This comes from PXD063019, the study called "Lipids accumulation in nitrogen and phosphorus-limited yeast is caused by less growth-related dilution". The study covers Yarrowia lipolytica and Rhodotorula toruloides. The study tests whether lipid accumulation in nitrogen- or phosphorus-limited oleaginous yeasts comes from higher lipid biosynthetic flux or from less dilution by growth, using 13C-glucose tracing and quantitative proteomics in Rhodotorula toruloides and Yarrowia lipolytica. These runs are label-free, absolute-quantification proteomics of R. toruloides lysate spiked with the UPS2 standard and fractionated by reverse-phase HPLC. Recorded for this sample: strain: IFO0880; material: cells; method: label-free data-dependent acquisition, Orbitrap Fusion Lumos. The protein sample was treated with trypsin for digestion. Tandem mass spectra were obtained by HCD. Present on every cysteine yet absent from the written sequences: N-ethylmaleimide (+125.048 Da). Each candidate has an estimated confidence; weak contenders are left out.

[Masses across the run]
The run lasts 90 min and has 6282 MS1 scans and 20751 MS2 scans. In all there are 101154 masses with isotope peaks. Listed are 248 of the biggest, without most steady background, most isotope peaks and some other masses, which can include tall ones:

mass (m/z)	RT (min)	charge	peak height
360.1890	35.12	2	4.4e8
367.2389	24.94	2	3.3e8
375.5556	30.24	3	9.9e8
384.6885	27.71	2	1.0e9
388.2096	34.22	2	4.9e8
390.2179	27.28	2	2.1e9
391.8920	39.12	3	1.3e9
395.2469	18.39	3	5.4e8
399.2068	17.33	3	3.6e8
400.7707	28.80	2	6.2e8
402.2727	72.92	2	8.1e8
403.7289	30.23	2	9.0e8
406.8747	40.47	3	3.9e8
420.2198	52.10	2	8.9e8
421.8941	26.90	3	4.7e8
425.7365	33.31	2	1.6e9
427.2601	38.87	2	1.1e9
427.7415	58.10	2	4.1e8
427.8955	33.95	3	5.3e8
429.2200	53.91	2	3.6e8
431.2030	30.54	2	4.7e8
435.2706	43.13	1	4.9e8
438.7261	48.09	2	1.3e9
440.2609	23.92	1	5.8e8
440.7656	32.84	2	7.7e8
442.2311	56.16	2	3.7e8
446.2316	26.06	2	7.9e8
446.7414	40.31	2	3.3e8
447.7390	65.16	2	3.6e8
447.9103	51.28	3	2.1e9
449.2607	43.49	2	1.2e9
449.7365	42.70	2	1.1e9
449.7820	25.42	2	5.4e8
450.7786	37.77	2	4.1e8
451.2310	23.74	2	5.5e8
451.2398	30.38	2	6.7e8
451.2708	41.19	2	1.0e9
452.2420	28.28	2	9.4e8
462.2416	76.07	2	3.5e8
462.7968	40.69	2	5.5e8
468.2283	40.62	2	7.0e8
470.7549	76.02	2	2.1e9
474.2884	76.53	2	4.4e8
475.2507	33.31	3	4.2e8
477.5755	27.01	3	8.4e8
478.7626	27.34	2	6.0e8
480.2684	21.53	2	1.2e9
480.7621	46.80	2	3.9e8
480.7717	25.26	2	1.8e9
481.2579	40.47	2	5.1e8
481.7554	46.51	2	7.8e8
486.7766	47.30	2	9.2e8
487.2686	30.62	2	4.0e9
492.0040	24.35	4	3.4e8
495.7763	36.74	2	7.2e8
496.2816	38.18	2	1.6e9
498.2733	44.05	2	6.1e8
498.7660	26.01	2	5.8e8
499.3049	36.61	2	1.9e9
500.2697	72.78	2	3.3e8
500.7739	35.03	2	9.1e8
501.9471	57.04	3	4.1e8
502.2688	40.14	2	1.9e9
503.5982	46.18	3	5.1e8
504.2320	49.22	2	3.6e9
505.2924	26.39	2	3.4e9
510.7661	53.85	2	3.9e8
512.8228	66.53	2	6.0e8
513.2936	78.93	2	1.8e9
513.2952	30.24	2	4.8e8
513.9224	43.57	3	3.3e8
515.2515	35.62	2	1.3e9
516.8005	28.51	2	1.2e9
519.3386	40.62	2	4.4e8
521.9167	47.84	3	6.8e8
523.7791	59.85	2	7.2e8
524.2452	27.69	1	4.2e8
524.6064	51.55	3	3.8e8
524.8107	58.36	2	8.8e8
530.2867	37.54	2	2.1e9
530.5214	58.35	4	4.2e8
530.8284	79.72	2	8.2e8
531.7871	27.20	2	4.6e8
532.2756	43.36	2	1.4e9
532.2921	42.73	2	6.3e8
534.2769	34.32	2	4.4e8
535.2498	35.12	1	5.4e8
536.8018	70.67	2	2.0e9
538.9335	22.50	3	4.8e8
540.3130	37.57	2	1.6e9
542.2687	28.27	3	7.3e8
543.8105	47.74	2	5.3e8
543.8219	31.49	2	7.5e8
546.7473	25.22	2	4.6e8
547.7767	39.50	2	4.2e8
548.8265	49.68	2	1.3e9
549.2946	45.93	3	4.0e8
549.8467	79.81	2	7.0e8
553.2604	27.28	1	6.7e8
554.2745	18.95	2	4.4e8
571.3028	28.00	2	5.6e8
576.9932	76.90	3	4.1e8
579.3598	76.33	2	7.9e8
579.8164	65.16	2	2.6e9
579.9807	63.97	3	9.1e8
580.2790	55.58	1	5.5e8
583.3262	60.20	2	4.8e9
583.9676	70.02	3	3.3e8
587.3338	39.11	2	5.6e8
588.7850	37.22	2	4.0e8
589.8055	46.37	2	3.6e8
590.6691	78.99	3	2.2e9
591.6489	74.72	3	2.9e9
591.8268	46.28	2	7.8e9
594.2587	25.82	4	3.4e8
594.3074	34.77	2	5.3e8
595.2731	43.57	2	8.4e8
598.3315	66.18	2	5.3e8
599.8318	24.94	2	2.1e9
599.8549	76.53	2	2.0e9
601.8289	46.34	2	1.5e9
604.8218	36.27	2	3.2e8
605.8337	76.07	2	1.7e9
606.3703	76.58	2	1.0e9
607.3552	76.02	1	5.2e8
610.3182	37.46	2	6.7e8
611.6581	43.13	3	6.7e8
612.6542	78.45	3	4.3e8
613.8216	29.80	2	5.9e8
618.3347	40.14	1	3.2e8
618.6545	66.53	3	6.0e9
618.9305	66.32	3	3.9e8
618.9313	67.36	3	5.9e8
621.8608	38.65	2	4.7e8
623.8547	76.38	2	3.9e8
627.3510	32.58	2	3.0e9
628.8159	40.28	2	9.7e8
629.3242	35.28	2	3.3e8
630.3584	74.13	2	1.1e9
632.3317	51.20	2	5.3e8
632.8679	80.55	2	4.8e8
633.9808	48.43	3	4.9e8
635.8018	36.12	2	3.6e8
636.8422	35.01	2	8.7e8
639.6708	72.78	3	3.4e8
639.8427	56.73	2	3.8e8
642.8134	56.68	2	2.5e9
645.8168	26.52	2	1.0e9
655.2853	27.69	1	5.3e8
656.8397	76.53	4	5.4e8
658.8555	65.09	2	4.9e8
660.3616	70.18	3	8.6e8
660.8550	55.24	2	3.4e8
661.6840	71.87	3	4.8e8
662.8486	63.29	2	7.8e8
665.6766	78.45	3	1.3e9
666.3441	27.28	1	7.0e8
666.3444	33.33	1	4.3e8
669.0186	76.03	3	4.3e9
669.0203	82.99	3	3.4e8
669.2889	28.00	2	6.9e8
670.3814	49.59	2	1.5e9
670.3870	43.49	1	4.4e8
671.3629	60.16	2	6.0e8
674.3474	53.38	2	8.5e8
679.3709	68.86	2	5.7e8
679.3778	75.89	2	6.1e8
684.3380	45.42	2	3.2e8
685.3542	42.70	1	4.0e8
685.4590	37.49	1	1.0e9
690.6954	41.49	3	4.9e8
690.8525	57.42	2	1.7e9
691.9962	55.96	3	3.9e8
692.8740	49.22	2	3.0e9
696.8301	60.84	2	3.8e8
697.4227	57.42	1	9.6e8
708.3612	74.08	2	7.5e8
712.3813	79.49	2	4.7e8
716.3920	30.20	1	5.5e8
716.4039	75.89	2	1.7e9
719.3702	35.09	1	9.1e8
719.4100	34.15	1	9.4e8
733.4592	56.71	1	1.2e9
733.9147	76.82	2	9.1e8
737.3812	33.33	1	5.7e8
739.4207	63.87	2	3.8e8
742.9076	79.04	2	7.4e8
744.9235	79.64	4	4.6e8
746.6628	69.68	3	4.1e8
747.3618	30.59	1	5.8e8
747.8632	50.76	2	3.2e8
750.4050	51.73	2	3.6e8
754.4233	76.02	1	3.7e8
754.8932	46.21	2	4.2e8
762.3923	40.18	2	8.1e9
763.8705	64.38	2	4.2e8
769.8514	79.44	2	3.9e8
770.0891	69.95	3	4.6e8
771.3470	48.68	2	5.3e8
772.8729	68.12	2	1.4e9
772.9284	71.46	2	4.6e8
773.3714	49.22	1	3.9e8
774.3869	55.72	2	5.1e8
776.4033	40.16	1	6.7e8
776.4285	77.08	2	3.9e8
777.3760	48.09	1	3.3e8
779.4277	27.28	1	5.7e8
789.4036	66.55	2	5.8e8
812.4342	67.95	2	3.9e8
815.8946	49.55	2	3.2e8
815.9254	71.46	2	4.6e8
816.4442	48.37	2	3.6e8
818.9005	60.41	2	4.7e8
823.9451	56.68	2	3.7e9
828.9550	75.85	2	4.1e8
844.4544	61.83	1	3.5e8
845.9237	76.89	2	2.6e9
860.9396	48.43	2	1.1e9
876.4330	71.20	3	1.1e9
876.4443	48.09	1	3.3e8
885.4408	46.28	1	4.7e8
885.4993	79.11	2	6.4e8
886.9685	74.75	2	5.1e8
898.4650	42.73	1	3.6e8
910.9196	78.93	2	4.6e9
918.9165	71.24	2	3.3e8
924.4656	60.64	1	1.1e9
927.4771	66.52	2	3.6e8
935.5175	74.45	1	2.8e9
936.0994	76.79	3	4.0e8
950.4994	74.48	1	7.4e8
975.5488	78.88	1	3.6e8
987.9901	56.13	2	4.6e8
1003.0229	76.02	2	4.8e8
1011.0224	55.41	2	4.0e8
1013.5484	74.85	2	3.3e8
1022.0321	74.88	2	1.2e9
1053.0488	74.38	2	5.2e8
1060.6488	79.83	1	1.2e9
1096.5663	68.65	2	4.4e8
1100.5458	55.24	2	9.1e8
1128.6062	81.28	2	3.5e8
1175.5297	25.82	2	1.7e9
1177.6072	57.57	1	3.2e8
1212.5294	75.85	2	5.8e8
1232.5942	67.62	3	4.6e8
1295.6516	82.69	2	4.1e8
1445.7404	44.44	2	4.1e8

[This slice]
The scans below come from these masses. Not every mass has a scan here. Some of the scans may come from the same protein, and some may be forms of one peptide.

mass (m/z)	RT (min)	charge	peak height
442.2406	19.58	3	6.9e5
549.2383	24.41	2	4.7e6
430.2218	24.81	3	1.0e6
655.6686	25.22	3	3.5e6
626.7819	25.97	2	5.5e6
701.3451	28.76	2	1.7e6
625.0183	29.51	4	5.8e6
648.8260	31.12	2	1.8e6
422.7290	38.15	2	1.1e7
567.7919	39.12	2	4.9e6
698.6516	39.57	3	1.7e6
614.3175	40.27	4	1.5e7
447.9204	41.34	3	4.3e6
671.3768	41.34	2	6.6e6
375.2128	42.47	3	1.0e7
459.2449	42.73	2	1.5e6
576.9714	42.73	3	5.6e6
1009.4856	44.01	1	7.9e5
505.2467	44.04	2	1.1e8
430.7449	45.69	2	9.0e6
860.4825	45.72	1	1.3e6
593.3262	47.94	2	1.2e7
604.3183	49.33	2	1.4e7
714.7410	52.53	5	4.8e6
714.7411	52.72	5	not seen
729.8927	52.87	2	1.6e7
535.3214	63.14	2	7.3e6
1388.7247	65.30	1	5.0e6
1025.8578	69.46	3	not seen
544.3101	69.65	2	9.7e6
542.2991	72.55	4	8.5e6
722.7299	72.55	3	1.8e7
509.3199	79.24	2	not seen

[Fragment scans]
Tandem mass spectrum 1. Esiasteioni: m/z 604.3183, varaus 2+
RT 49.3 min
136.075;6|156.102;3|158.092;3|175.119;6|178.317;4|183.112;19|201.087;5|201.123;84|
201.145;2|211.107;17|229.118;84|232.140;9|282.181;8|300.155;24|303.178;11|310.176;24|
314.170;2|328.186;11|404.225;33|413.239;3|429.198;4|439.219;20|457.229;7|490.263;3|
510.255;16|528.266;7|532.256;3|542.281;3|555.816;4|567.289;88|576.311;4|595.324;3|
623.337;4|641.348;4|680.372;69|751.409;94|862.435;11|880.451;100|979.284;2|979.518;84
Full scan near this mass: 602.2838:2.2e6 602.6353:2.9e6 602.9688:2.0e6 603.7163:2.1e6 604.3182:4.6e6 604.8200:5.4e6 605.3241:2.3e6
Candidates:
* EVVEALYTAGR: 99%
Peaks accounted for:
Imm-Y 136.075
y1-NH3+ 158.092
y1+ 175.119
int EA 201.087
a2+ 201.123
b2-H2O+ 211.107
b2+ 229.118
y2+ 232.140
int VEA 300.155
y3+ 303.178
b3-H2O+ 310.176
int EAL 314.170
b3+ 328.186
y4+ 404.225
int VEAL 413.239
b4-H2O+ 439.219
b4+ 457.229
y9++ 490.263
b5-H2O+ 510.255
b5+ 528.266
y5+ 567.289
b6-H2O+ 623.337
b6+ 641.348
y6+ 680.372
y7+ 751.409
y8-H2O+ 862.435
y8+ 880.451
y9+ 979.518

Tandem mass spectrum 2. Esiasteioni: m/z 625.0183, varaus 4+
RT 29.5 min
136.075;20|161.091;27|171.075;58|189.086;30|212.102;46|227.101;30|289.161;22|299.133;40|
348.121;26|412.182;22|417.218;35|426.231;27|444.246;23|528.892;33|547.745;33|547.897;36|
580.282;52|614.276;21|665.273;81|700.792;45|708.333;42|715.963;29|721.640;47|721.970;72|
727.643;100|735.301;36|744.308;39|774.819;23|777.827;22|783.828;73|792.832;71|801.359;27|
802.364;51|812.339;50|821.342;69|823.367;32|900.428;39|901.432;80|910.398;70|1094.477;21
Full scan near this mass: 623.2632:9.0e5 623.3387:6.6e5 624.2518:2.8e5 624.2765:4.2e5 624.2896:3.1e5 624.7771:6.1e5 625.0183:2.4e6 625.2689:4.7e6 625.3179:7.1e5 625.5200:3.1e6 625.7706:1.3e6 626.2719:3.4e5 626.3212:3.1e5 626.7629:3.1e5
Candidates: no confident match

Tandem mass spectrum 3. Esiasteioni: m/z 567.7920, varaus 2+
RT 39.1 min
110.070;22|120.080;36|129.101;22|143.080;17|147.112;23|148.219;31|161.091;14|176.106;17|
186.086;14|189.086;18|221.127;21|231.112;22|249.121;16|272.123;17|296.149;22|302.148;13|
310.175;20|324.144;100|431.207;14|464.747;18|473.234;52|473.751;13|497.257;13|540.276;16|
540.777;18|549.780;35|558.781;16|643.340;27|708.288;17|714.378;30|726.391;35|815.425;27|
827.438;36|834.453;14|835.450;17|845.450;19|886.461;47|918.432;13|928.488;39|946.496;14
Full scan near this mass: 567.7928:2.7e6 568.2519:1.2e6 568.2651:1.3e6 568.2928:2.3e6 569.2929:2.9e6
Candidates:
* FTATAGLPDNK: 99%
Peaks accounted for:
Imm-F 120.080
y1-H2O+ 129.101
y1+ 147.112
a2+ 221.127
b2-H2O+ 231.112
b2+ 249.121
b3-H2O+ 302.148
y4+ 473.234
p-H2O++ 558.781
y6+ 643.340
y7+ 714.378
y8+ 815.425
y9+ 886.461

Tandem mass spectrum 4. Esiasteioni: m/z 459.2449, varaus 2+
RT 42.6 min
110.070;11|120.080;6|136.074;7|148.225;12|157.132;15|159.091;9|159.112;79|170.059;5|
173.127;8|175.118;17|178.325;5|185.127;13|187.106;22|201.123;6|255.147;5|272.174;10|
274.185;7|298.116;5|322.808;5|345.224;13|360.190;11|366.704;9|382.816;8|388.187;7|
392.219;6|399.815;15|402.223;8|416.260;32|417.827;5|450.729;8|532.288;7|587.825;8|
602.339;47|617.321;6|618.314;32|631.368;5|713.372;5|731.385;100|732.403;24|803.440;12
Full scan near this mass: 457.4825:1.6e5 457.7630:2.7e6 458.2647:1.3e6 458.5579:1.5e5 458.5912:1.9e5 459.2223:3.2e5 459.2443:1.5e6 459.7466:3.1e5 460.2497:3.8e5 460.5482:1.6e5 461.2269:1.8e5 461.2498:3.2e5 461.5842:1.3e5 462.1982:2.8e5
Candidates:
* SVEWAAVR: 99%
Peaks accounted for:
Imm-W 159.091
a2+ 159.112
y1+ 175.118
b2+ 187.106
y2+ 274.185
y3+ 345.224
y4+ 416.260
p-NH3++ 450.729
y5+ 602.339
y6-H2O+ 713.372
y6+ 731.385

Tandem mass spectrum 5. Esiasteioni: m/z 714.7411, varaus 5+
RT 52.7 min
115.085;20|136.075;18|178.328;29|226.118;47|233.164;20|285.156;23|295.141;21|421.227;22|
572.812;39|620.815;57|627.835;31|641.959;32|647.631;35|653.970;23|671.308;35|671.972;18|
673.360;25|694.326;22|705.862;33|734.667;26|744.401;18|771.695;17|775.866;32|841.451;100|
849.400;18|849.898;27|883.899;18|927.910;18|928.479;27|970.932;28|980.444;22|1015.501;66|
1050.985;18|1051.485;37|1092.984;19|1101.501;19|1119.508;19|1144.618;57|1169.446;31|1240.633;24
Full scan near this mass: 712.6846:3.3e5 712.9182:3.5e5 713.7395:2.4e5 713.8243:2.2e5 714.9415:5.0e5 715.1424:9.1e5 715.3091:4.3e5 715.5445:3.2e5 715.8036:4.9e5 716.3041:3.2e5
Candidates:
* RLDCTSALHHQYFSSSAATQPQSSPAQEQLR: 90%
Peaks accounted for:
Imm-Y 136.075
int QP 226.118
y7++ 421.227
y11++ 620.815
y5+ 673.360
b11++ 694.326
b19+++ 734.667
y6+ 744.401
b12++ 775.866
y7+ 841.451
b13++ 849.400
b13++ isotope 849.898
b14-H2O++ 883.899
b15-NH3++ 927.910
y8+ 928.479
b16-H2O++ 970.932
y9+ 1015.501
b18++ 1050.985
b18++ isotope 1051.485
b19-NH3++ 1092.984
b19++ 1101.501
y11+ 1240.633

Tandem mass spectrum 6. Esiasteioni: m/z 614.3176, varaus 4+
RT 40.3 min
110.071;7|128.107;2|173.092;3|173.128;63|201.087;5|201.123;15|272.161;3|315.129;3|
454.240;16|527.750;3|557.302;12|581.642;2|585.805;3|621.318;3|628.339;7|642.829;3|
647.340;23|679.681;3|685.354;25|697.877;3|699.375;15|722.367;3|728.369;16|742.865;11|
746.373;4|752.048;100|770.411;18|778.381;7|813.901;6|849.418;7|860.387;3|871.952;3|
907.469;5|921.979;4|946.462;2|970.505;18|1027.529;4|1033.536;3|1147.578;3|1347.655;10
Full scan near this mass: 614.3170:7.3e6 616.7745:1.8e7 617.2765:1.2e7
Candidates:
* SIAENPYERPPPPVHAAAPTSPR: 99%
Peaks accounted for:
Imm-H 110.071
int AE-CO 173.092
a2+ 173.128
int AE 201.087
b2+ 201.123
b3+ 272.161
int AEN 315.129
y9++ 454.240
y5+ 557.302
y6+ 628.339
y18+++ 647.340
y19+++ 685.354
y14++ 697.877
y7+ 699.375
b21+++ 728.369
y21+++ 752.048
y8+ 770.411
y9+ 907.469
y17++ 921.979
y18++ 970.505
y19++ 1027.529

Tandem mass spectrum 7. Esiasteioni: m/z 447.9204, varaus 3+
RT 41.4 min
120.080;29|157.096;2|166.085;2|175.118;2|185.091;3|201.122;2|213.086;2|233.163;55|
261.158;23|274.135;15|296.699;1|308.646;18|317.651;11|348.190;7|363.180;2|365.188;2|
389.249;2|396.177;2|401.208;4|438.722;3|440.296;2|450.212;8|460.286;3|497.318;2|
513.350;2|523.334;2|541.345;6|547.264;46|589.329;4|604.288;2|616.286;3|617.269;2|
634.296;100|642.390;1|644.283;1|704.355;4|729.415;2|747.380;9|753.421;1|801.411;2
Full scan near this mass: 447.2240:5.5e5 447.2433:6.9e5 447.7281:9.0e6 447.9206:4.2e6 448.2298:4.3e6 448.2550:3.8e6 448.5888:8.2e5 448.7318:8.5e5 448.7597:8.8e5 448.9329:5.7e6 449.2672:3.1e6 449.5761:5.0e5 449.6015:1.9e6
Candidates:
* RILGTPDEATLR: 90%
Peaks accounted for:
y1+ 175.118
y3+ 389.249
y7++ 401.208
b4+ 440.296
y4+ 460.286
a5+ 513.350
b5-H2O+ 523.334
b5+ 541.345
y5+ 589.329
y6+ 704.355
b7+ 753.421
y7+ 801.411

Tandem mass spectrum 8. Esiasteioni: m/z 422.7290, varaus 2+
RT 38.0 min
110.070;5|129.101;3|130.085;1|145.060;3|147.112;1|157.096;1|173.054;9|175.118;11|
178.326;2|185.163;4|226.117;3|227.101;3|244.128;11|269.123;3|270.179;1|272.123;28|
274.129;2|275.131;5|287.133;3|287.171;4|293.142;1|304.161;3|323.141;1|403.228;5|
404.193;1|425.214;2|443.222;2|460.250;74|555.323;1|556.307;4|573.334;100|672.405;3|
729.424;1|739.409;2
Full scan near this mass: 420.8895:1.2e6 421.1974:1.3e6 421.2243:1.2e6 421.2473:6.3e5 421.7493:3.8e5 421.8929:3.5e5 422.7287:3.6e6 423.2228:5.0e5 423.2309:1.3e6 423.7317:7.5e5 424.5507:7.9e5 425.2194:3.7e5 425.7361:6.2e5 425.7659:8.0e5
Candidates:
* DGVLGVER: 99%
Peaks accounted for:
int GV-CO 129.101
a2+ 145.060
int GV 157.096
b2+ 173.054
y1+ 175.118
a3+ 244.128
int GVL 270.179
b3+ 272.123
y2-NH3+ 287.133
y5++ 287.171
y2+ 304.161
y3+ 403.228
y4-NH3+ 443.222
y4+ 460.250
y5-H2O+ 555.323
y5-NH3+ 556.307
y5+ 573.334
y6+ 672.405
y7+ 729.424

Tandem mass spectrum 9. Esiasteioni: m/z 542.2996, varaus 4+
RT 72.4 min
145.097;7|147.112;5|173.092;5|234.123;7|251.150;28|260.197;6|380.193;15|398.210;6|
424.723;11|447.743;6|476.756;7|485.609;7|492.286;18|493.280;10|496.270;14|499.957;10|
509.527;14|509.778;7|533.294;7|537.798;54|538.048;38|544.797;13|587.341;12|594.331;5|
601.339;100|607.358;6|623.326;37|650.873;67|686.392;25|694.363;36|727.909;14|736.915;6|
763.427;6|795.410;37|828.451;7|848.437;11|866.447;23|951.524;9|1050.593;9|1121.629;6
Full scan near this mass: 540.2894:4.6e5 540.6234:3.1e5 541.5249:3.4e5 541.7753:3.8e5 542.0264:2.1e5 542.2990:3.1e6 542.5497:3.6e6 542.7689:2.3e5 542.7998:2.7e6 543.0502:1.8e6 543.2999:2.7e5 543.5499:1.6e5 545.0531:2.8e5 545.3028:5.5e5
Candidates:
* LHELSTGRPPLVATAMTMLK: 99%
Peaks accounted for:
int AT-CO 145.097
y1+ 147.112
int AT 173.092
b2+ 251.150
y2+ 260.197
b3+ 380.193
y7++ 398.210
y8-H2O++ 424.723
b8++ 447.743
y4+ 492.286
b4+ 493.280
b9++ 496.270
p-H2O++++ 537.798
p-NH3++++ 538.048
b10++ 544.797
b11++ 601.339
y5+ 623.326
b12++ 650.873
b13++ 686.392
y6+ 694.363
b14-H2O++ 727.909
b14++ 736.915
b15-H2O++ 763.427
y7+ 795.410
y16-H2O++ 828.451
y8-H2O+ 848.437
y8+ 866.447

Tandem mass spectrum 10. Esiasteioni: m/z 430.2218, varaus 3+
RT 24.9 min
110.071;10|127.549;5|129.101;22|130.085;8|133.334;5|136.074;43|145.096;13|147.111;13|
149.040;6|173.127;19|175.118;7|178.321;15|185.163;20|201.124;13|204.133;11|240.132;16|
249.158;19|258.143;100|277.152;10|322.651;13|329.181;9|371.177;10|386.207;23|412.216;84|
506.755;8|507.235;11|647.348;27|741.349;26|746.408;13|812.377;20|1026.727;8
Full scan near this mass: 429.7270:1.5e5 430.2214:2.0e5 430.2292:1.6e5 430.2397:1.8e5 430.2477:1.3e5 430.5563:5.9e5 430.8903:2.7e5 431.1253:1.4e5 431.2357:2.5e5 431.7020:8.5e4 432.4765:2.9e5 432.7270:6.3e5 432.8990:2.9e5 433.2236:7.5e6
Candidates:
* LYTVAPHGSTDK: 99%
Peaks accounted for:
Imm-H 110.071
y1-H2O+ 129.101
y1-NH3+ 130.085
Imm-Y 136.074
y1+ 147.111
a2+ 249.158
b2+ 277.152
y6++ 322.651
y7++ 371.177
y10++ 506.755
y5+ 507.235
y7+ 741.349
y8+ 812.377

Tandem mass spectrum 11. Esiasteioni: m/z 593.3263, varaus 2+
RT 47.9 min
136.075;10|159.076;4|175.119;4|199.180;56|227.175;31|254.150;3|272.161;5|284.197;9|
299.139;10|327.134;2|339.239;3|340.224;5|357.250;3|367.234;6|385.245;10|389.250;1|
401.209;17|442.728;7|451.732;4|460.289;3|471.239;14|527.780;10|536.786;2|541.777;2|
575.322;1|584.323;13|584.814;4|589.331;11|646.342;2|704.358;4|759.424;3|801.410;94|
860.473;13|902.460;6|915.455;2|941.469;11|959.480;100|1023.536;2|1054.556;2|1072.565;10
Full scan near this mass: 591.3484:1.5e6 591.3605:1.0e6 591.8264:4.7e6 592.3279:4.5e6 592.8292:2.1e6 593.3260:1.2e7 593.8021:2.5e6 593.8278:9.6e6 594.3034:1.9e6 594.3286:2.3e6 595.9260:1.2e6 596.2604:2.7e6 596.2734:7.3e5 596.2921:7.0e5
Against scan 7, this peptide measures about 156.10 Da lighter. Recurring here: that scan's y1+, y3+, y4+, y5+, y6+, y7+ and y7++. Moved by the same mass: scan 7's b4+ to 284.197 (b3+ here), b5+ to 385.245 (b4+ here).
Candidates:
* ILGTPDEATLR: 99%
Peaks accounted for:
int GT 159.076
y1+ 175.119
a2+ 199.180
b2+ 227.175
int LGT-H2O 254.150
int LGT 272.161
b3+ 284.197
a4+ 357.250
b4-H2O+ 367.234
b4+ 385.245
y3+ 389.250
y7++ 401.209
y8-H2O++ 442.728
y8++ 451.732
y4+ 460.289
y9-H2O++ 471.239
y10-H2O++ 527.780
y10++ 536.786
p-H2O++ 584.323
p-NH3++ 584.814
y5+ 589.331
y6+ 704.358
y7+ 801.410
y8+ 902.460
y9-H2O+ 941.469
y9+ 959.480
y10-H2O+ 1054.556
y10+ 1072.565

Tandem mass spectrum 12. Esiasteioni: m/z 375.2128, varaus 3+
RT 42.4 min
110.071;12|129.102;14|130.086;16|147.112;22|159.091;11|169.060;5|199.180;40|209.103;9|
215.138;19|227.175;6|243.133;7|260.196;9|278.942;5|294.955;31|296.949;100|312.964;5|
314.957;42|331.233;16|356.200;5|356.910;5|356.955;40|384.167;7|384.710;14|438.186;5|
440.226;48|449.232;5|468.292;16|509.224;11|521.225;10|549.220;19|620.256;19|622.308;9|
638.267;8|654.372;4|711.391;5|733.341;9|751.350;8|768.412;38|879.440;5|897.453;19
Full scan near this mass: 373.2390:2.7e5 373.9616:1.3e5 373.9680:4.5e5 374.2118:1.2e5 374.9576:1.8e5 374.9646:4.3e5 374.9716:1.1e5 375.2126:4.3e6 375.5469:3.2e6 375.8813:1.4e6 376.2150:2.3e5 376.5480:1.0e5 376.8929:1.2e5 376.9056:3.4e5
Candidates:
* IIEGGWHALK: 99%
Peaks accounted for:
Imm-H 110.071
y1-H2O+ 129.102
y1-NH3+ 130.086
y1+ 147.112
Imm-W 159.091
a2+ 199.180
int HA 209.103
int IE-CO 215.138
b2+ 227.175
int IE 243.133
y2+ 260.196
y3+ 331.233
y6++ 356.200
y7++ 384.710
int GGWH 438.186
y8-H2O++ 440.226
y8++ 449.232
y4+ 468.292
y5+ 654.372
y6+ 711.391
y7+ 768.412
y8-H2O+ 879.440
y8+ 897.453

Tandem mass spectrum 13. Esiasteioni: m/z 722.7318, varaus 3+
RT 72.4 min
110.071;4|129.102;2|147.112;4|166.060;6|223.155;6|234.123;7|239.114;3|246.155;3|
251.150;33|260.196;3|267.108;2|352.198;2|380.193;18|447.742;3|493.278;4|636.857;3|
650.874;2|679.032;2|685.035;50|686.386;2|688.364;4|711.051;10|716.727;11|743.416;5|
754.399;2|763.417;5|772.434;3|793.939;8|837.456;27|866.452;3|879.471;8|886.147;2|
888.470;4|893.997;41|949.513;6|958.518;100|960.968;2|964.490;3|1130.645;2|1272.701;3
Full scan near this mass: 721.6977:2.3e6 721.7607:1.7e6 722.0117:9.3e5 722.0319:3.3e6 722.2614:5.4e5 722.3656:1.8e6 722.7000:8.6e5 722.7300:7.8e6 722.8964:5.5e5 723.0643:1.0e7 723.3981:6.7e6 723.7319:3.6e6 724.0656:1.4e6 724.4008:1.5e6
Same neutral mass as scan 9, at another charge and at about the same time. Shared peaks include scan 9's b3+, b4+, b8++, b12++, b13++, y1+, y2+ and y8+.
Candidates:
* LHELSTGRPPLVATAMTMLK: 99%
Peaks accounted for:
Imm-H 110.071
y1-H2O+ 129.102
y1+ 147.112
a2+ 223.155
int HE-CO 239.114
b2+ 251.150
y2+ 260.196
int HE 267.108
a3+ 352.198
b3+ 380.193
b8++ 447.742
b4+ 493.278
y12++ 636.857
b12++ 650.874
y19+++ 685.035
b13++ 686.386
p-H2O+++ 716.727
y14++ 743.416
b15++ 772.434
y15++ 793.939
y16++ 837.456
y8+ 866.452
b17-H2O++ 879.471
b17++ 888.470
y17++ 893.997
y18-H2O++ 949.513
y18++ 958.518
y12+ 1272.701

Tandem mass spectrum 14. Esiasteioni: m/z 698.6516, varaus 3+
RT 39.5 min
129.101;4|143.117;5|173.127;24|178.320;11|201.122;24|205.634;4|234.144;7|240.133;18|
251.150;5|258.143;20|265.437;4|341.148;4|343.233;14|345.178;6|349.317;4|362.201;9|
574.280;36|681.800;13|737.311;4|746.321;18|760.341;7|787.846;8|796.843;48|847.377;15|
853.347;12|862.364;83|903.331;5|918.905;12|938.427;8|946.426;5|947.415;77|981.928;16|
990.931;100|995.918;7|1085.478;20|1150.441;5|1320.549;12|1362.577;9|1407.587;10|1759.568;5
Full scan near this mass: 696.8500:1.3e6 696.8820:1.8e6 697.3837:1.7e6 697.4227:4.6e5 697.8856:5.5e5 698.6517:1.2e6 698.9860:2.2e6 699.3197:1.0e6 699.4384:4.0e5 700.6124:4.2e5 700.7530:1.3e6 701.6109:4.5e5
Candidates:
* ISGLMTENYHTSGEPDQSK: 99%
Peaks accounted for:
y1-H2O+ 129.101
a2+ 173.127
b2+ 201.122
y2+ 234.144
b3-H2O+ 240.133
b3+ 258.143
y3-NH3+ 345.178
y3+ 362.201
y5+ 574.280
y12++ 681.800
y13-H2O++ 737.311
y13++ 746.321
y7+ 760.341
y14-H2O++ 787.846
y14++ 796.843
y8+ 847.377
y15-H2O++ 853.347
y15++ 862.364
y16++ 918.905
y17++ 947.415
y18-H2O++ 981.928
y18++ 990.931
y10+ 1085.478
y12+ 1362.577

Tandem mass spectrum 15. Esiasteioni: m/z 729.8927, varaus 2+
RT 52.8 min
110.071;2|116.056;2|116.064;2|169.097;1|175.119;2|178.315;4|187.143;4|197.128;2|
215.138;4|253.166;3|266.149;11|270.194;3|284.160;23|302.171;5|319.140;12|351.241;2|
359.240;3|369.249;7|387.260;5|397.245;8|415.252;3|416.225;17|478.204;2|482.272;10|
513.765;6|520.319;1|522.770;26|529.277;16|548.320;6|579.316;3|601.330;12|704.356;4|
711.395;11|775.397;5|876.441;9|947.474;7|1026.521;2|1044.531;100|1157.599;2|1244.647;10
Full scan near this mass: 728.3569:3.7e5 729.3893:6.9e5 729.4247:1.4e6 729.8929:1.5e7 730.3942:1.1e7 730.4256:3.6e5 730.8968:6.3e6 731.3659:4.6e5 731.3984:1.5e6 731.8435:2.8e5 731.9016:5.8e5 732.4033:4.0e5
Candidates:
* LTSLPATATEDAIR: 99%
Peaks accounted for:
int PA 169.097
y1+ 175.119
a2+ 187.143
b2-H2O+ 197.128
b2+ 215.138
y2-H2O+ 270.194
b3-H2O+ 284.160
b3+ 302.171
y3+ 359.240
a4+ 387.260
b4-H2O+ 397.245
b4+ 415.252
y10-H2O++ 513.765
y10++ 522.770
y11++ 579.316
y6+ 704.356
y7+ 775.397
y8+ 876.441
y9+ 947.474
y10-H2O+ 1026.521
y10+ 1044.531
y12+ 1244.647

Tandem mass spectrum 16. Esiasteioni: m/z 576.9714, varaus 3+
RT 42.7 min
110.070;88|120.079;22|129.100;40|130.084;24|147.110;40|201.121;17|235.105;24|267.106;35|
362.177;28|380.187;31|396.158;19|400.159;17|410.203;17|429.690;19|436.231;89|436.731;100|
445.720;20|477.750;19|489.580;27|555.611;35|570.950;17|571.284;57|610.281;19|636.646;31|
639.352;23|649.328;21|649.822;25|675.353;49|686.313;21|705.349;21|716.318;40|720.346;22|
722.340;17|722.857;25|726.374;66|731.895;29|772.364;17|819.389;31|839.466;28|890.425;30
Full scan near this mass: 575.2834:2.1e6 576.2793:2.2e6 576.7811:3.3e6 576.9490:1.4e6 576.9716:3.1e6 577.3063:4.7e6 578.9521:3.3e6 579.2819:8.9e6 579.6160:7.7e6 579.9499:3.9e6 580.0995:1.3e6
Candidates:
* HELPVENALSHQNIK: 99%
Peaks accounted for:
Imm-H 110.070
y1-H2O+ 129.100
y1-NH3+ 130.084
y1+ 147.110
b2+ 267.106
b3-H2O+ 362.177
b3+ 380.187
b7++ 410.203
b8++ 445.720
p-NH3+++ 571.284
y5+ 639.352
y12++ 675.353
b6+ 705.349
y6+ 726.374
y13++ 731.895
b7+ 819.389
y7+ 839.466
b8+ 890.425

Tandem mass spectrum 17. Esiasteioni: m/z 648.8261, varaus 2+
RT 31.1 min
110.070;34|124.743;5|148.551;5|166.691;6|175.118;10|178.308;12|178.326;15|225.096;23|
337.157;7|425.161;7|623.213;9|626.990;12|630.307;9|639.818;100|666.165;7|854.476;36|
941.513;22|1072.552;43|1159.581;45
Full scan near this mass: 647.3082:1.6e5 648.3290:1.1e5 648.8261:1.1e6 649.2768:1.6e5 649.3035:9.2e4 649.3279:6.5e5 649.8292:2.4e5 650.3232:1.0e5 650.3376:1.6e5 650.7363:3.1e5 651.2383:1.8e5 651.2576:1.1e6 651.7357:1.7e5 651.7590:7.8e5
Candidates:
* HSMSPQGLNAVR: 90%
Peaks accounted for:
Imm-H 110.070
y1+ 175.118
b2+ 225.096
b4-H2O+ 425.161
p-H2O++ 639.818
y8+ 854.476
y9+ 941.513
y10+ 1072.552
y11+ 1159.581

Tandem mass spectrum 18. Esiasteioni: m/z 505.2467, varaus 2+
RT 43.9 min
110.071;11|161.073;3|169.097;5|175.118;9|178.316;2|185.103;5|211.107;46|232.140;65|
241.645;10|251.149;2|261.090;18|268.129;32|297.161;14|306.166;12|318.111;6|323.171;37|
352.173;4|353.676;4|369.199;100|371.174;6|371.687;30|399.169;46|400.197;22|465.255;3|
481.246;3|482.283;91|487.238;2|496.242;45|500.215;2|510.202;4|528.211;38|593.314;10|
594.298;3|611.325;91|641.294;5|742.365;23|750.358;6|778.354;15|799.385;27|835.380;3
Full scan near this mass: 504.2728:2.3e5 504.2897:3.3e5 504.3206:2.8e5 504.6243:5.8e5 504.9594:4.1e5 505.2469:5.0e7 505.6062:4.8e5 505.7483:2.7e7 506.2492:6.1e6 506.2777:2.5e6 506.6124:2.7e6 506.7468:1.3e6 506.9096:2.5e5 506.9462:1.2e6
Candidates:
* VCAELHGR: 98%
Peaks accounted for:
Imm-H 110.071
y1+ 175.118
y2+ 232.140
y4++ 241.645
int LH 251.149
y5-H2O++ 297.161
y5++ 306.166
y3-NH3+ 352.173
y3+ 369.199
a3+ 371.174
b3+ 399.169
y4-NH3+ 465.255
y4+ 482.283
p-H2O++ 496.242
a4+ 500.215
b4-H2O+ 510.202
b4+ 528.211
y5-H2O+ 593.314
y5-NH3+ 594.298
y5+ 611.325
b5+ 641.294
a6+ 750.358
b6+ 778.354
b7+ 835.380

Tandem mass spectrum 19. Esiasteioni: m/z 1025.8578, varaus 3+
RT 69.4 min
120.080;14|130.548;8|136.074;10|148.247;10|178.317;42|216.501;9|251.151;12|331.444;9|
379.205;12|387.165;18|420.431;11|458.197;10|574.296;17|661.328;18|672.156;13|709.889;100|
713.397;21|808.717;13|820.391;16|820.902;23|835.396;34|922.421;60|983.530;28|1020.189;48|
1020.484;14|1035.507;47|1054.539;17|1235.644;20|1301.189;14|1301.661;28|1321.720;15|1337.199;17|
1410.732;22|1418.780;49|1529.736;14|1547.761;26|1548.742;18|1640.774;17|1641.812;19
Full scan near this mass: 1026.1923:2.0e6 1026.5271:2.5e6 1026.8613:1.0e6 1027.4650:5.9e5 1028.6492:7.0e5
Candidates:
* QQFAGPVESTIHGYAAPPGLAGAAAGPLPSSR: 60%
Peaks accounted for:
Imm-F 120.080
Imm-Y 136.074
b3-NH3+ 387.165
b4-NH3+ 458.197
y16++ 709.889
y7+ 713.397
b16-H2O++ 820.391
b16-NH3++ 820.902
y11+ 983.530
p-NH3+++ 1020.189
y28++ 1301.189
y15+ 1321.720
y16+ 1418.780
b16-NH3+ 1640.774
Likely interfering peptide: IHQPSPLAAEFSYSPNTSLLSSSSPQSSR, charge 3, m/z 1025.84; its peaks: b2+ 251.151, y5+ 574.296, y6+ 661.328, y8+ 835.396, y9+ 922.421, y10+ 1035.507, y15+ 1547.761

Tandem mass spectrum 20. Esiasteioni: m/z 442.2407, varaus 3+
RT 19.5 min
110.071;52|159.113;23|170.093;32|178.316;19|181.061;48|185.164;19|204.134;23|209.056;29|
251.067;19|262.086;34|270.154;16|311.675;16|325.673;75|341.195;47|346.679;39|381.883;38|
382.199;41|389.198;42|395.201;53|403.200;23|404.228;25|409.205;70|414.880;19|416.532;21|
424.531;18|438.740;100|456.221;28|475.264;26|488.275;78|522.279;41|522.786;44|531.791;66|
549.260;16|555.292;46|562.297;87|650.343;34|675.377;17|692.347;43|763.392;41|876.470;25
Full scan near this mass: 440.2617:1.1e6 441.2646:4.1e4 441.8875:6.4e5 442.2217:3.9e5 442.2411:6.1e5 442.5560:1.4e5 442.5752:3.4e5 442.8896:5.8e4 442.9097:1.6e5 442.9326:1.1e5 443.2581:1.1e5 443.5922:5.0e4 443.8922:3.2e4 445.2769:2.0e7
Candidates:
* RLHDQLSAAASR: 90%
Peaks accounted for:
Imm-H 110.071
b5++ 325.673
y4+ 404.228
y5+ 475.264
b4+ 522.279
y6+ 562.297
b5+ 650.343
y7+ 675.377

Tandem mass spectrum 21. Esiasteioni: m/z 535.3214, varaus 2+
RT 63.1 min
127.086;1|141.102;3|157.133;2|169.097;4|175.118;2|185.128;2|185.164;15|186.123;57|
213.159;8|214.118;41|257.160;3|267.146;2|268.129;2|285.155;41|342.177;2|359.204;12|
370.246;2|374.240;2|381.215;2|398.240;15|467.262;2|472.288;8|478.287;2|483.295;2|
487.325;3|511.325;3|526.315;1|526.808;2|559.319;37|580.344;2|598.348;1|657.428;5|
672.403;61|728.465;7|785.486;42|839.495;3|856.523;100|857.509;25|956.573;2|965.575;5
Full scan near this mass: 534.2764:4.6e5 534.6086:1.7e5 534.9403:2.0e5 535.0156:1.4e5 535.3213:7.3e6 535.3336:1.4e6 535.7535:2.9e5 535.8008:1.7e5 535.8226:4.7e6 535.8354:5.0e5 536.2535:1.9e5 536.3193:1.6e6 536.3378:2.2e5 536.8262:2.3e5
Candidates:
* NVAILSLPSR: 99%
Peaks accounted for:
int AI-CO 157.133
y1+ 175.118
int AI 185.128
a2+ 186.123
b2+ 214.118
a3+ 257.160
b3-H2O+ 267.146
b3-NH3+ 268.129
b3+ 285.155
y3-NH3+ 342.177
y3+ 359.204
a4+ 370.246
b4-NH3+ 381.215
b4+ 398.240
y4+ 472.288
b5+ 511.325
p-H2O++ 526.315
p-NH3++ 526.808
y5+ 559.319
b6-H2O+ 580.344
y6+ 672.403
y7+ 785.486
y8-NH3+ 839.495
y8+ 856.523

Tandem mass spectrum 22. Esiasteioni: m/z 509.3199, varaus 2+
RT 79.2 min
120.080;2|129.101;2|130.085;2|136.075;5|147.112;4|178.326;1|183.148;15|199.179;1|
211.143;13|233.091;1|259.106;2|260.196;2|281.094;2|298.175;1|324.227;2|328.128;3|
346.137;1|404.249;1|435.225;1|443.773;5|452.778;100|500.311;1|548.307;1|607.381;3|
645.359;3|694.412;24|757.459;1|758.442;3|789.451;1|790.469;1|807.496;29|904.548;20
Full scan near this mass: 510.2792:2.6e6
Candidates:
* LPLSSFLLK: 99%
Peaks accounted for:
Imm-F 120.080
y1-H2O+ 129.101
y1-NH3+ 130.085
y1+ 147.112
a2+ 183.148
b2+ 211.143
y2+ 260.196
int PLS 298.175
b3+ 324.227
y7++ 404.249
int LSSF 435.225
y8-H2O++ 443.773
y8++ 452.778
p-H2O++ 500.311
y5+ 607.381
b6+ 645.359
y6+ 694.412
b7+ 758.442
y7-NH3+ 790.469
y7+ 807.496
y8+ 904.548

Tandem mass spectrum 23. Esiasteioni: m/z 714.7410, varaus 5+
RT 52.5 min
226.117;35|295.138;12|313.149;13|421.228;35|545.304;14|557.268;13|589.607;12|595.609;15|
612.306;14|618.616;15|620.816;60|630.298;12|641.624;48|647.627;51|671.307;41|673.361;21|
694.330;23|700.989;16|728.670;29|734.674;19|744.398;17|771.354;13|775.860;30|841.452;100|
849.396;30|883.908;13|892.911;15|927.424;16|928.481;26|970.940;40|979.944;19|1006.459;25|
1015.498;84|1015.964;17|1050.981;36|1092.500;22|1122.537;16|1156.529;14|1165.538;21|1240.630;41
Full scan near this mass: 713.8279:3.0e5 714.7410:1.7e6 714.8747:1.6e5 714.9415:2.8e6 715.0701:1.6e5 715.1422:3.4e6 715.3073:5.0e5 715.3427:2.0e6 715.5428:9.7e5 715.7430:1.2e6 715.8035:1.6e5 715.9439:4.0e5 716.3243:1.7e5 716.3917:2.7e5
The same precursor as scan 5 and at about the same time. Shared peaks include that scan's b19+++, y5+, y6+, y7+, y7++, y8+, y11+ and y11++.
Candidates:
* RLDCTSALHHQYFSSSAATQPQSSPAQEQLR: 99%
Peaks accounted for:
int QP 226.117
int PQS-H2O 295.138
int PQS 313.149
y7++ 421.228
y4+ 545.304
b14+++ 595.609
y11-NH3++ 612.306
y11++ 620.816
b10++ 630.298
y5+ 673.361
b11++ 694.330
b18+++ 700.989
b19+++ 734.674
y6+ 744.398
b12++ 775.860
y7+ 841.452
b13++ 849.396
b14-H2O++ 883.908
b14++ 892.911
b15-H2O++ 927.424
y8+ 928.481
b16-H2O++ 970.940
b16++ 979.944
b17-H2O++ 1006.459
b18++ 1050.981
b19-H2O++ 1092.500
b9+ 1122.537
b20-H2O++ 1156.529
b20++ 1165.538
y11+ 1240.630

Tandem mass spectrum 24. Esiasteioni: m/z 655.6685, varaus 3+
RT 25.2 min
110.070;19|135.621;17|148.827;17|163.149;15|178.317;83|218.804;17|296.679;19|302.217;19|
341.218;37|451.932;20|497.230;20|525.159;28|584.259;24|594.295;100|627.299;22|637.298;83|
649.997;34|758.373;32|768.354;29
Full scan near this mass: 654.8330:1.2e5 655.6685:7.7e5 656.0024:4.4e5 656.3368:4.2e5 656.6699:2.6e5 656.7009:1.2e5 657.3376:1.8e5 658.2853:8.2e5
Candidates: unknown

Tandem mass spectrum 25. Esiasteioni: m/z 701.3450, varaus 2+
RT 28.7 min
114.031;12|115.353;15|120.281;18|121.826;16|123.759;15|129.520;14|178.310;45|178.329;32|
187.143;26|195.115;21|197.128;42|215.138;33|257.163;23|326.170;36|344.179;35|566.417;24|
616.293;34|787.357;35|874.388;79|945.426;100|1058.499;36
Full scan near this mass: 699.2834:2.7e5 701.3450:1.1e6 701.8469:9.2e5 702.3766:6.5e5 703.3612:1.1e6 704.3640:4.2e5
Candidates:
* LTEIASGNPDEQK: 99%
Peaks accounted for:
a2+ 187.143
b2-H2O+ 197.128
b2+ 215.138
b3-H2O+ 326.170
b3+ 344.179
y5+ 616.293
y7+ 787.357
y8+ 874.388
y9+ 945.426
y10+ 1058.499

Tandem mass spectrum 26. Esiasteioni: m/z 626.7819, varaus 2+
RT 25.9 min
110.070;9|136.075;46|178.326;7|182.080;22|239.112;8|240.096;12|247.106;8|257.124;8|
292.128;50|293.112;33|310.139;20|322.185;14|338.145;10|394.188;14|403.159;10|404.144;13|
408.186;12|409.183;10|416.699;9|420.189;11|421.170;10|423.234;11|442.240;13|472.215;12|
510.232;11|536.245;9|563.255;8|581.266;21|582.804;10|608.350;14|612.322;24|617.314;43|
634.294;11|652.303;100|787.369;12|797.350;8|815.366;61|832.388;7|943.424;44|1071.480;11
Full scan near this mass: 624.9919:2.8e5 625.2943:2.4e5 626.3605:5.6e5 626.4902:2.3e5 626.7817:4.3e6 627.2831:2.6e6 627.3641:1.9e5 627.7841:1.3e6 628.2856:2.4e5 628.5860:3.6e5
Candidates:
* AEHATAAYQQY: 99%
Peaks accounted for:
Imm-H 110.070
Imm-Y 136.075
y1+ 182.080
int QQ 257.124
y2-H2O+ 292.128
y2-NH3+ 293.112
y2+ 310.139
b3+ 338.145
b8++ 408.186
b4+ 409.183
y3-H2O+ 420.189
y3-NH3+ 421.170
b9++ 472.215
b5+ 510.232
b10++ 536.245
b6-H2O+ 563.255
b6+ 581.266
b7-H2O+ 634.294
b7+ 652.303
a8+ 787.369
b8-H2O+ 797.350
b8+ 815.366
b9+ 943.424
b10+ 1071.480

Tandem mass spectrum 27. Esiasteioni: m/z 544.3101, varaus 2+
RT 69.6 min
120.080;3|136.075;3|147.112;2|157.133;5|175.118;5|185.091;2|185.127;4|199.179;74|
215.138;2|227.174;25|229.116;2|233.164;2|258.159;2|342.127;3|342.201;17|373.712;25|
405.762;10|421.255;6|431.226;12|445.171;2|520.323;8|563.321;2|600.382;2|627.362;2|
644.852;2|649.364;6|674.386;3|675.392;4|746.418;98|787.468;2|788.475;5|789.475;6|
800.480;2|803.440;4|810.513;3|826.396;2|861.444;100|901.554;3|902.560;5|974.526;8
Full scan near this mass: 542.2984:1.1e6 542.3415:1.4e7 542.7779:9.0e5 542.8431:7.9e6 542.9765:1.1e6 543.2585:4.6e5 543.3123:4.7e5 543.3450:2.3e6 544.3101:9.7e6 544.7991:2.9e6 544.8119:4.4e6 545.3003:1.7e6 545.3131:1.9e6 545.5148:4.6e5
Candidates:
* LIDPEVFVR: 99%
Peaks accounted for:
Imm-F 120.080
y1+ 175.118
a2+ 199.179
b2+ 227.174
int ID 229.116
int DPE 342.127
b3+ 342.201
y6++ 373.712
y3+ 421.255
y7++ 431.226
y4+ 520.323
y5+ 649.364
y6+ 746.418
y7+ 861.444
y8+ 974.526

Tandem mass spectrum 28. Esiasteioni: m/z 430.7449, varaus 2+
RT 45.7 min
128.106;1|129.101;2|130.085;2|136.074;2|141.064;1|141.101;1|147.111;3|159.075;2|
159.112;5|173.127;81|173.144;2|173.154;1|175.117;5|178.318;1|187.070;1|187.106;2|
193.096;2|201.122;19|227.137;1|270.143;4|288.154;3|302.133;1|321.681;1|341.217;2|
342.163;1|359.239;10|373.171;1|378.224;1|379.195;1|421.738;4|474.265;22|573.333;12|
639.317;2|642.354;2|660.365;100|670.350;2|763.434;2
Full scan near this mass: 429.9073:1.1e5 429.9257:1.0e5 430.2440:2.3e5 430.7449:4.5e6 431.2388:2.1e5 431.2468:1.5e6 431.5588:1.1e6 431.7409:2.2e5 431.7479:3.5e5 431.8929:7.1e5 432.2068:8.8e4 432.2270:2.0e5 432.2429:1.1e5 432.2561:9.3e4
Candidates:
* SLSVDALR: 99%
Peaks accounted for:
int DA-CO 159.075
int SV-CO 159.112
a2+ 173.127
y1+ 175.117
int DA 187.070
int SV 187.106
b2+ 201.122
b3-H2O+ 270.143
b3+ 288.154
int SVD 302.133
y6-H2O++ 321.681
y3+ 359.239
int SVDA 373.171
y7-H2O++ 378.224
p-H2O++ 421.738
y4+ 474.265
y5+ 573.333
y6-H2O+ 642.354
y6+ 660.365

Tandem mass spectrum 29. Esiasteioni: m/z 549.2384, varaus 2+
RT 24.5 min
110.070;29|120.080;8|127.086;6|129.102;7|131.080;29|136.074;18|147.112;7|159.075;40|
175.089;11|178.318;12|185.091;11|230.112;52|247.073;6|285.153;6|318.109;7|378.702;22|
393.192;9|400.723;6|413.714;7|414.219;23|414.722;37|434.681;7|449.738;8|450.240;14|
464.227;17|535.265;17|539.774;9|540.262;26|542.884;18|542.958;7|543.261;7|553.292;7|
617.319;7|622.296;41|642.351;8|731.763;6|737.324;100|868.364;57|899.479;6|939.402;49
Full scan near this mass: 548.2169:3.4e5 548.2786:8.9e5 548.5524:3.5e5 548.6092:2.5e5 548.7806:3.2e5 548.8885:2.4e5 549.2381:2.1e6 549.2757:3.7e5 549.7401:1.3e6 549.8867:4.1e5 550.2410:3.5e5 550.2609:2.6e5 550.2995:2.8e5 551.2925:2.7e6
Candidates:
* SAAMDSAAMSR: 99%
Peaks accounted for:
a2+ 131.080
b2+ 159.075
b3+ 230.112
int MD 247.073
int AMD 318.109
y3+ 393.192
y8++ 434.681
y4+ 464.227
y5+ 535.265
y6+ 622.296
y7+ 737.324
y8+ 868.364
y9+ 939.402

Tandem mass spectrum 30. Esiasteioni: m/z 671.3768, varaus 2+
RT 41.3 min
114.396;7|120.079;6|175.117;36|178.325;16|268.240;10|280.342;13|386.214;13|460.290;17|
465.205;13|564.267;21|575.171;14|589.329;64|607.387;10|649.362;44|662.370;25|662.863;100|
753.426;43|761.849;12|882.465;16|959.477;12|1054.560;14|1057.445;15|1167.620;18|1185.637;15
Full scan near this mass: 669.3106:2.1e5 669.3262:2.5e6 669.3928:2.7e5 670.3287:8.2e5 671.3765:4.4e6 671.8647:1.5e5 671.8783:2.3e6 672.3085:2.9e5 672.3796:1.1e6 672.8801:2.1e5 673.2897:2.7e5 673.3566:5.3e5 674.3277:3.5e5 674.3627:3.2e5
The same neutral mass as scan 7, at another charge and at about the same time. The peaks in common include scan 7's b7+, y1+, y4+ and y5+.
Candidates:
* RILGTPDEATLR: 99%
Peaks accounted for:
y1+ 175.117
y4+ 460.290
y5+ 589.329
p-H2O++ 662.370
p-NH3++ 662.863
b7+ 753.426
b8+ 882.465
y9+ 959.477
b10+ 1054.560
b11+ 1167.620
y11+ 1185.637

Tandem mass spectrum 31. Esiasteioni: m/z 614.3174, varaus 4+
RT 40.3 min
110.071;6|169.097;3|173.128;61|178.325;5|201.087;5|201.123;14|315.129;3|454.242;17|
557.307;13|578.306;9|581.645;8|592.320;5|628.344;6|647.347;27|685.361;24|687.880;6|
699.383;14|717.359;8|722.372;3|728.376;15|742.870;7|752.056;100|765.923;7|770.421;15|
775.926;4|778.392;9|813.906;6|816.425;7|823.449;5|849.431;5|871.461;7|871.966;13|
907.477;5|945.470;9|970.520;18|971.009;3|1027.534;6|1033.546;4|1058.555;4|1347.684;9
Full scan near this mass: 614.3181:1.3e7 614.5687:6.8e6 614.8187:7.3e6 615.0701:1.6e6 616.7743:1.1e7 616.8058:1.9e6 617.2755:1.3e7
The same precursor as scan 6 and at about the same time. Recurring here: scan 6's y8+, y9+, y9++, y18++, y18+++, y19++, y19+++ and y21+++.
Candidates:
* SIAENPYERPPPPVHAAAPTSPR: 90%
Peaks accounted for:
Imm-H 110.071
int AP 169.097
a2+ 173.128
int AE 201.087
b2+ 201.123
int AEN 315.129
y9++ 454.242
y5+ 557.307
y12-NH3++ 592.320
y6+ 628.344
y18+++ 647.347
y19+++ 685.361
y7+ 699.383
b21+++ 728.376
y21+++ 752.056
y8+ 770.421
y15++ 775.926
y9+ 907.477
y18++ 970.520
y19++ 1027.534

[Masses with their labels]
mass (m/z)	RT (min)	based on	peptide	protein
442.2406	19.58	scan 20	RLHDQLSAAASR	BY PROTMAP: gi|472580417|gb|EMS18221.1| kinesin family member 11 [Rhodosporidium toruloides NP11] gi|647403675|emb|CDR49759.1| RHTO0S32e00254g1_1 [Rhodosporidium toruloides] (A0A0K3CV08)
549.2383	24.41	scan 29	SAAMDSAAMSR	Proteophosphoglycan ppg4 (A0A2T0ABF4)
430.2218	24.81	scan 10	LYTVAPHGSTDK	proteasome endopeptidase complex (A0A2T0A456)
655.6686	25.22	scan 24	unknown	-
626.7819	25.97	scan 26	AEHATAAYQQY	BY PROTMAP: gi|647396479|emb|CDR38723.1| RHTO0S03e12574g1_1 [Rhodosporidium toruloides] (A0A0K3CRI7)
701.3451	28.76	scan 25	LTEIASGNPDEQK	CUE domain-containing protein (A0A0K3CH42)
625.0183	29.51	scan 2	unknown	-
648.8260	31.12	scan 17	HSMSPQGLNAVR	Proteophosphoglycan ppg4 (A0A2T0ABF4)
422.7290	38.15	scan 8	DGVLGVER	RHTO0S02e15148g1_1 (A0A061AK32)
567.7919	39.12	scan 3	FTATAGLPDNK	BY PROTMAP: gi|472587753|gb|EMS25249.1| pre-mRNA-splicing factor RBM22/SLT11 [Rhodosporidium toruloides NP11] gi|647398813|emb|CDR43047.1| RHTO0S07e07272g1_1 [Rhodosporidium toruloides] (A0A0K3CHA3)
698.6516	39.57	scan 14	ISGLMTENYHTSGEPDQSK	CUE domain-containing protein (A0A0K3CH42)
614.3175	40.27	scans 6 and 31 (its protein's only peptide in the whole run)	SIAENPYERPPPPVHAAAPTSPR	RHTO0S16e00804g1_1 (A0A061BDQ1) (rests on one peptide)
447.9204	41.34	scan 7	RILGTPDEATLR	cyclin-dependent kinase (A0A0K3CJ54)
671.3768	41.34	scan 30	RILGTPDEATLR	cyclin-dependent kinase (A0A0K3CJ54)
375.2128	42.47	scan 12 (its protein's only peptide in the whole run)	IIEGGWHALK	BY PROTMAP: gi|647400099|emb|CDR45208.1| RHTO0S10e06766g2_1 [Rhodosporidium toruloides] (A0A0K3CFQ5) (rests on one peptide)
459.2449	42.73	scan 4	SVEWAAVR	BY PROTMAP: gi|342320511|gb|EGU12451.1| Proteophosphoglycan ppg4 [Rhodotorula glutinis ATCC 204091] (A0A0K3CDX0)
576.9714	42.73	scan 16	HELPVENALSHQNIK	BY PROTMAP: gi|472587753|gb|EMS25249.1| pre-mRNA-splicing factor RBM22/SLT11 [Rhodosporidium toruloides NP11] gi|647398813|emb|CDR43047.1| RHTO0S07e07272g1_1 [Rhodosporidium toruloides] (A0A0K3CHA3)
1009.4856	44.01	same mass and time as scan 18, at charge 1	VCAELHGR	BY PROTMAP: gi|472580417|gb|EMS18221.1| kinesin family member 11 [Rhodosporidium toruloides NP11] gi|647403675|emb|CDR49759.1| RHTO0S32e00254g1_1 [Rhodosporidium toruloides] (A0A0K3CV08)
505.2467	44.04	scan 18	VCAELHGR	BY PROTMAP: gi|472580417|gb|EMS18221.1| kinesin family member 11 [Rhodosporidium toruloides NP11] gi|647403675|emb|CDR49759.1| RHTO0S32e00254g1_1 [Rhodosporidium toruloides] (A0A0K3CV08)
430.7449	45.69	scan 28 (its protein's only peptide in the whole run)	SLSVDALR	Uncharacterized protein (A0A0K3CH97) (rests on one peptide)
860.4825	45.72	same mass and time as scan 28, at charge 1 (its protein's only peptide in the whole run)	SLSVDALR	Uncharacterized protein (A0A0K3CH97) (rests on one peptide)
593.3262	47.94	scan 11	ILGTPDEATLR	cyclin-dependent kinase (A0A0K3CJ54)
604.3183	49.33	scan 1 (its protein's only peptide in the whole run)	EVVEALYTAGR	Metallo-dependent phosphatase-like protein (A0A0K3C8B7) (rests on one peptide)
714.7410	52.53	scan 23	RLDCTSALHHQYFSSSAATQPQSSPAQEQLR	cyclin-dependent kinase (A0A0K3CJ54)
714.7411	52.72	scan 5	RLDCTSALHHQYFSSSAATQPQSSPAQEQLR	cyclin-dependent kinase (A0A0K3CJ54)
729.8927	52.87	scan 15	LTSLPATATEDAIR	BY PROTMAP: gi|472587753|gb|EMS25249.1| pre-mRNA-splicing factor RBM22/SLT11 [Rhodosporidium toruloides NP11] gi|647398813|emb|CDR43047.1| RHTO0S07e07272g1_1 [Rhodosporidium toruloides] (A0A0K3CHA3)
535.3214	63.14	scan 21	NVAILSLPSR	RHTO0S02e15148g1_1 (A0A061AK32)
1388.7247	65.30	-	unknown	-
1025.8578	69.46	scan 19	QQFAGPVESTIHGYAAPPGLAGAAAGPLPSSR (uncertain)	BY PROTMAP: gi|342320511|gb|EGU12451.1| Proteophosphoglycan ppg4 [Rhodotorula glutinis ATCC 204091] (A0A0K3CDX0), if the peptide is right
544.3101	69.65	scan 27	LIDPEVFVR	RHTO0S02e15148g1_1 (A0A061AK32)
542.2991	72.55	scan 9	LHELSTGRPPLVATAMTMLK	proteasome endopeptidase complex (A0A2T0A456)
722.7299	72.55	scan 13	LHELSTGRPPLVATAMTMLK	proteasome endopeptidase complex (A0A2T0A456)
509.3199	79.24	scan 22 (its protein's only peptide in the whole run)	LPLSSFLLK	FGENESH: predicted gene_15.120 protein (A0A0K3CPS0) (rests on one peptide)

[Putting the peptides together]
- Scans 3, 15 and 16: 3 peptides of BY PROTMAP: gi|472587753|gb|EMS25249.1| pre-mRNA-splicing factor RBM22/SLT11 [Rhodosporidium toruloides NP11] gi|647398813|emb|CDR43047.1| RHTO0S07e07272g1_1 [Rhodosporidium toruloides] (FGENESH: predicted gene_7.233, A0A0K3CHA3). These scans cover residues 180-194, 231-244 and 247-257 of its 333 residues.
- Scans 5, 7, 11, 23 and 30: 3 peptides of cyclin-dependent kinase (FGENESH: predicted gene_8.398, A0A0K3CJ54). These scans cover residues 216-227 and 275-305 of its 328 residues.
- Scans 8, 21 and 27: 3 peptides of RHTO0S02e15148g1_1 (RHTO0S_02e15148g, A0A061AK32). These scans cover residues 49-58, 620-628 and 694-701 of its 735 residues.
- Scans 9, 10 and 13: 2 peptides of proteasome endopeptidase complex (AAT19DRAFT_16728, A0A2T0A456). These scans cover residues 151-170 and 218-229 of its 368 residues.
- Scans 14 and 25: 2 peptides of CUE domain-containing protein (FGENESH: predicted gene_9.241, A0A0K3CH42). These scans cover residues 106-118 and 1275-1293 of its 1793 residues.
- Scans 17 and 29: 2 peptides of Proteophosphoglycan ppg4 (AAT19DRAFT_14366, A0A2T0ABF4). These scans cover residues 666-677 and 795-805 of its 810 residues.
- Scans 18 and 20: 2 peptides of BY PROTMAP: gi|472580417|gb|EMS18221.1| kinesin family member 11 [Rhodosporidium toruloides NP11] gi|647403675|emb|CDR49759.1| RHTO0S32e00254g1_1 [Rhodosporidium toruloides] (FGENESH: predicted gene_16.23, A0A0K3CV08). These scans cover residues 711-718 and 823-834 of its 1162 residues.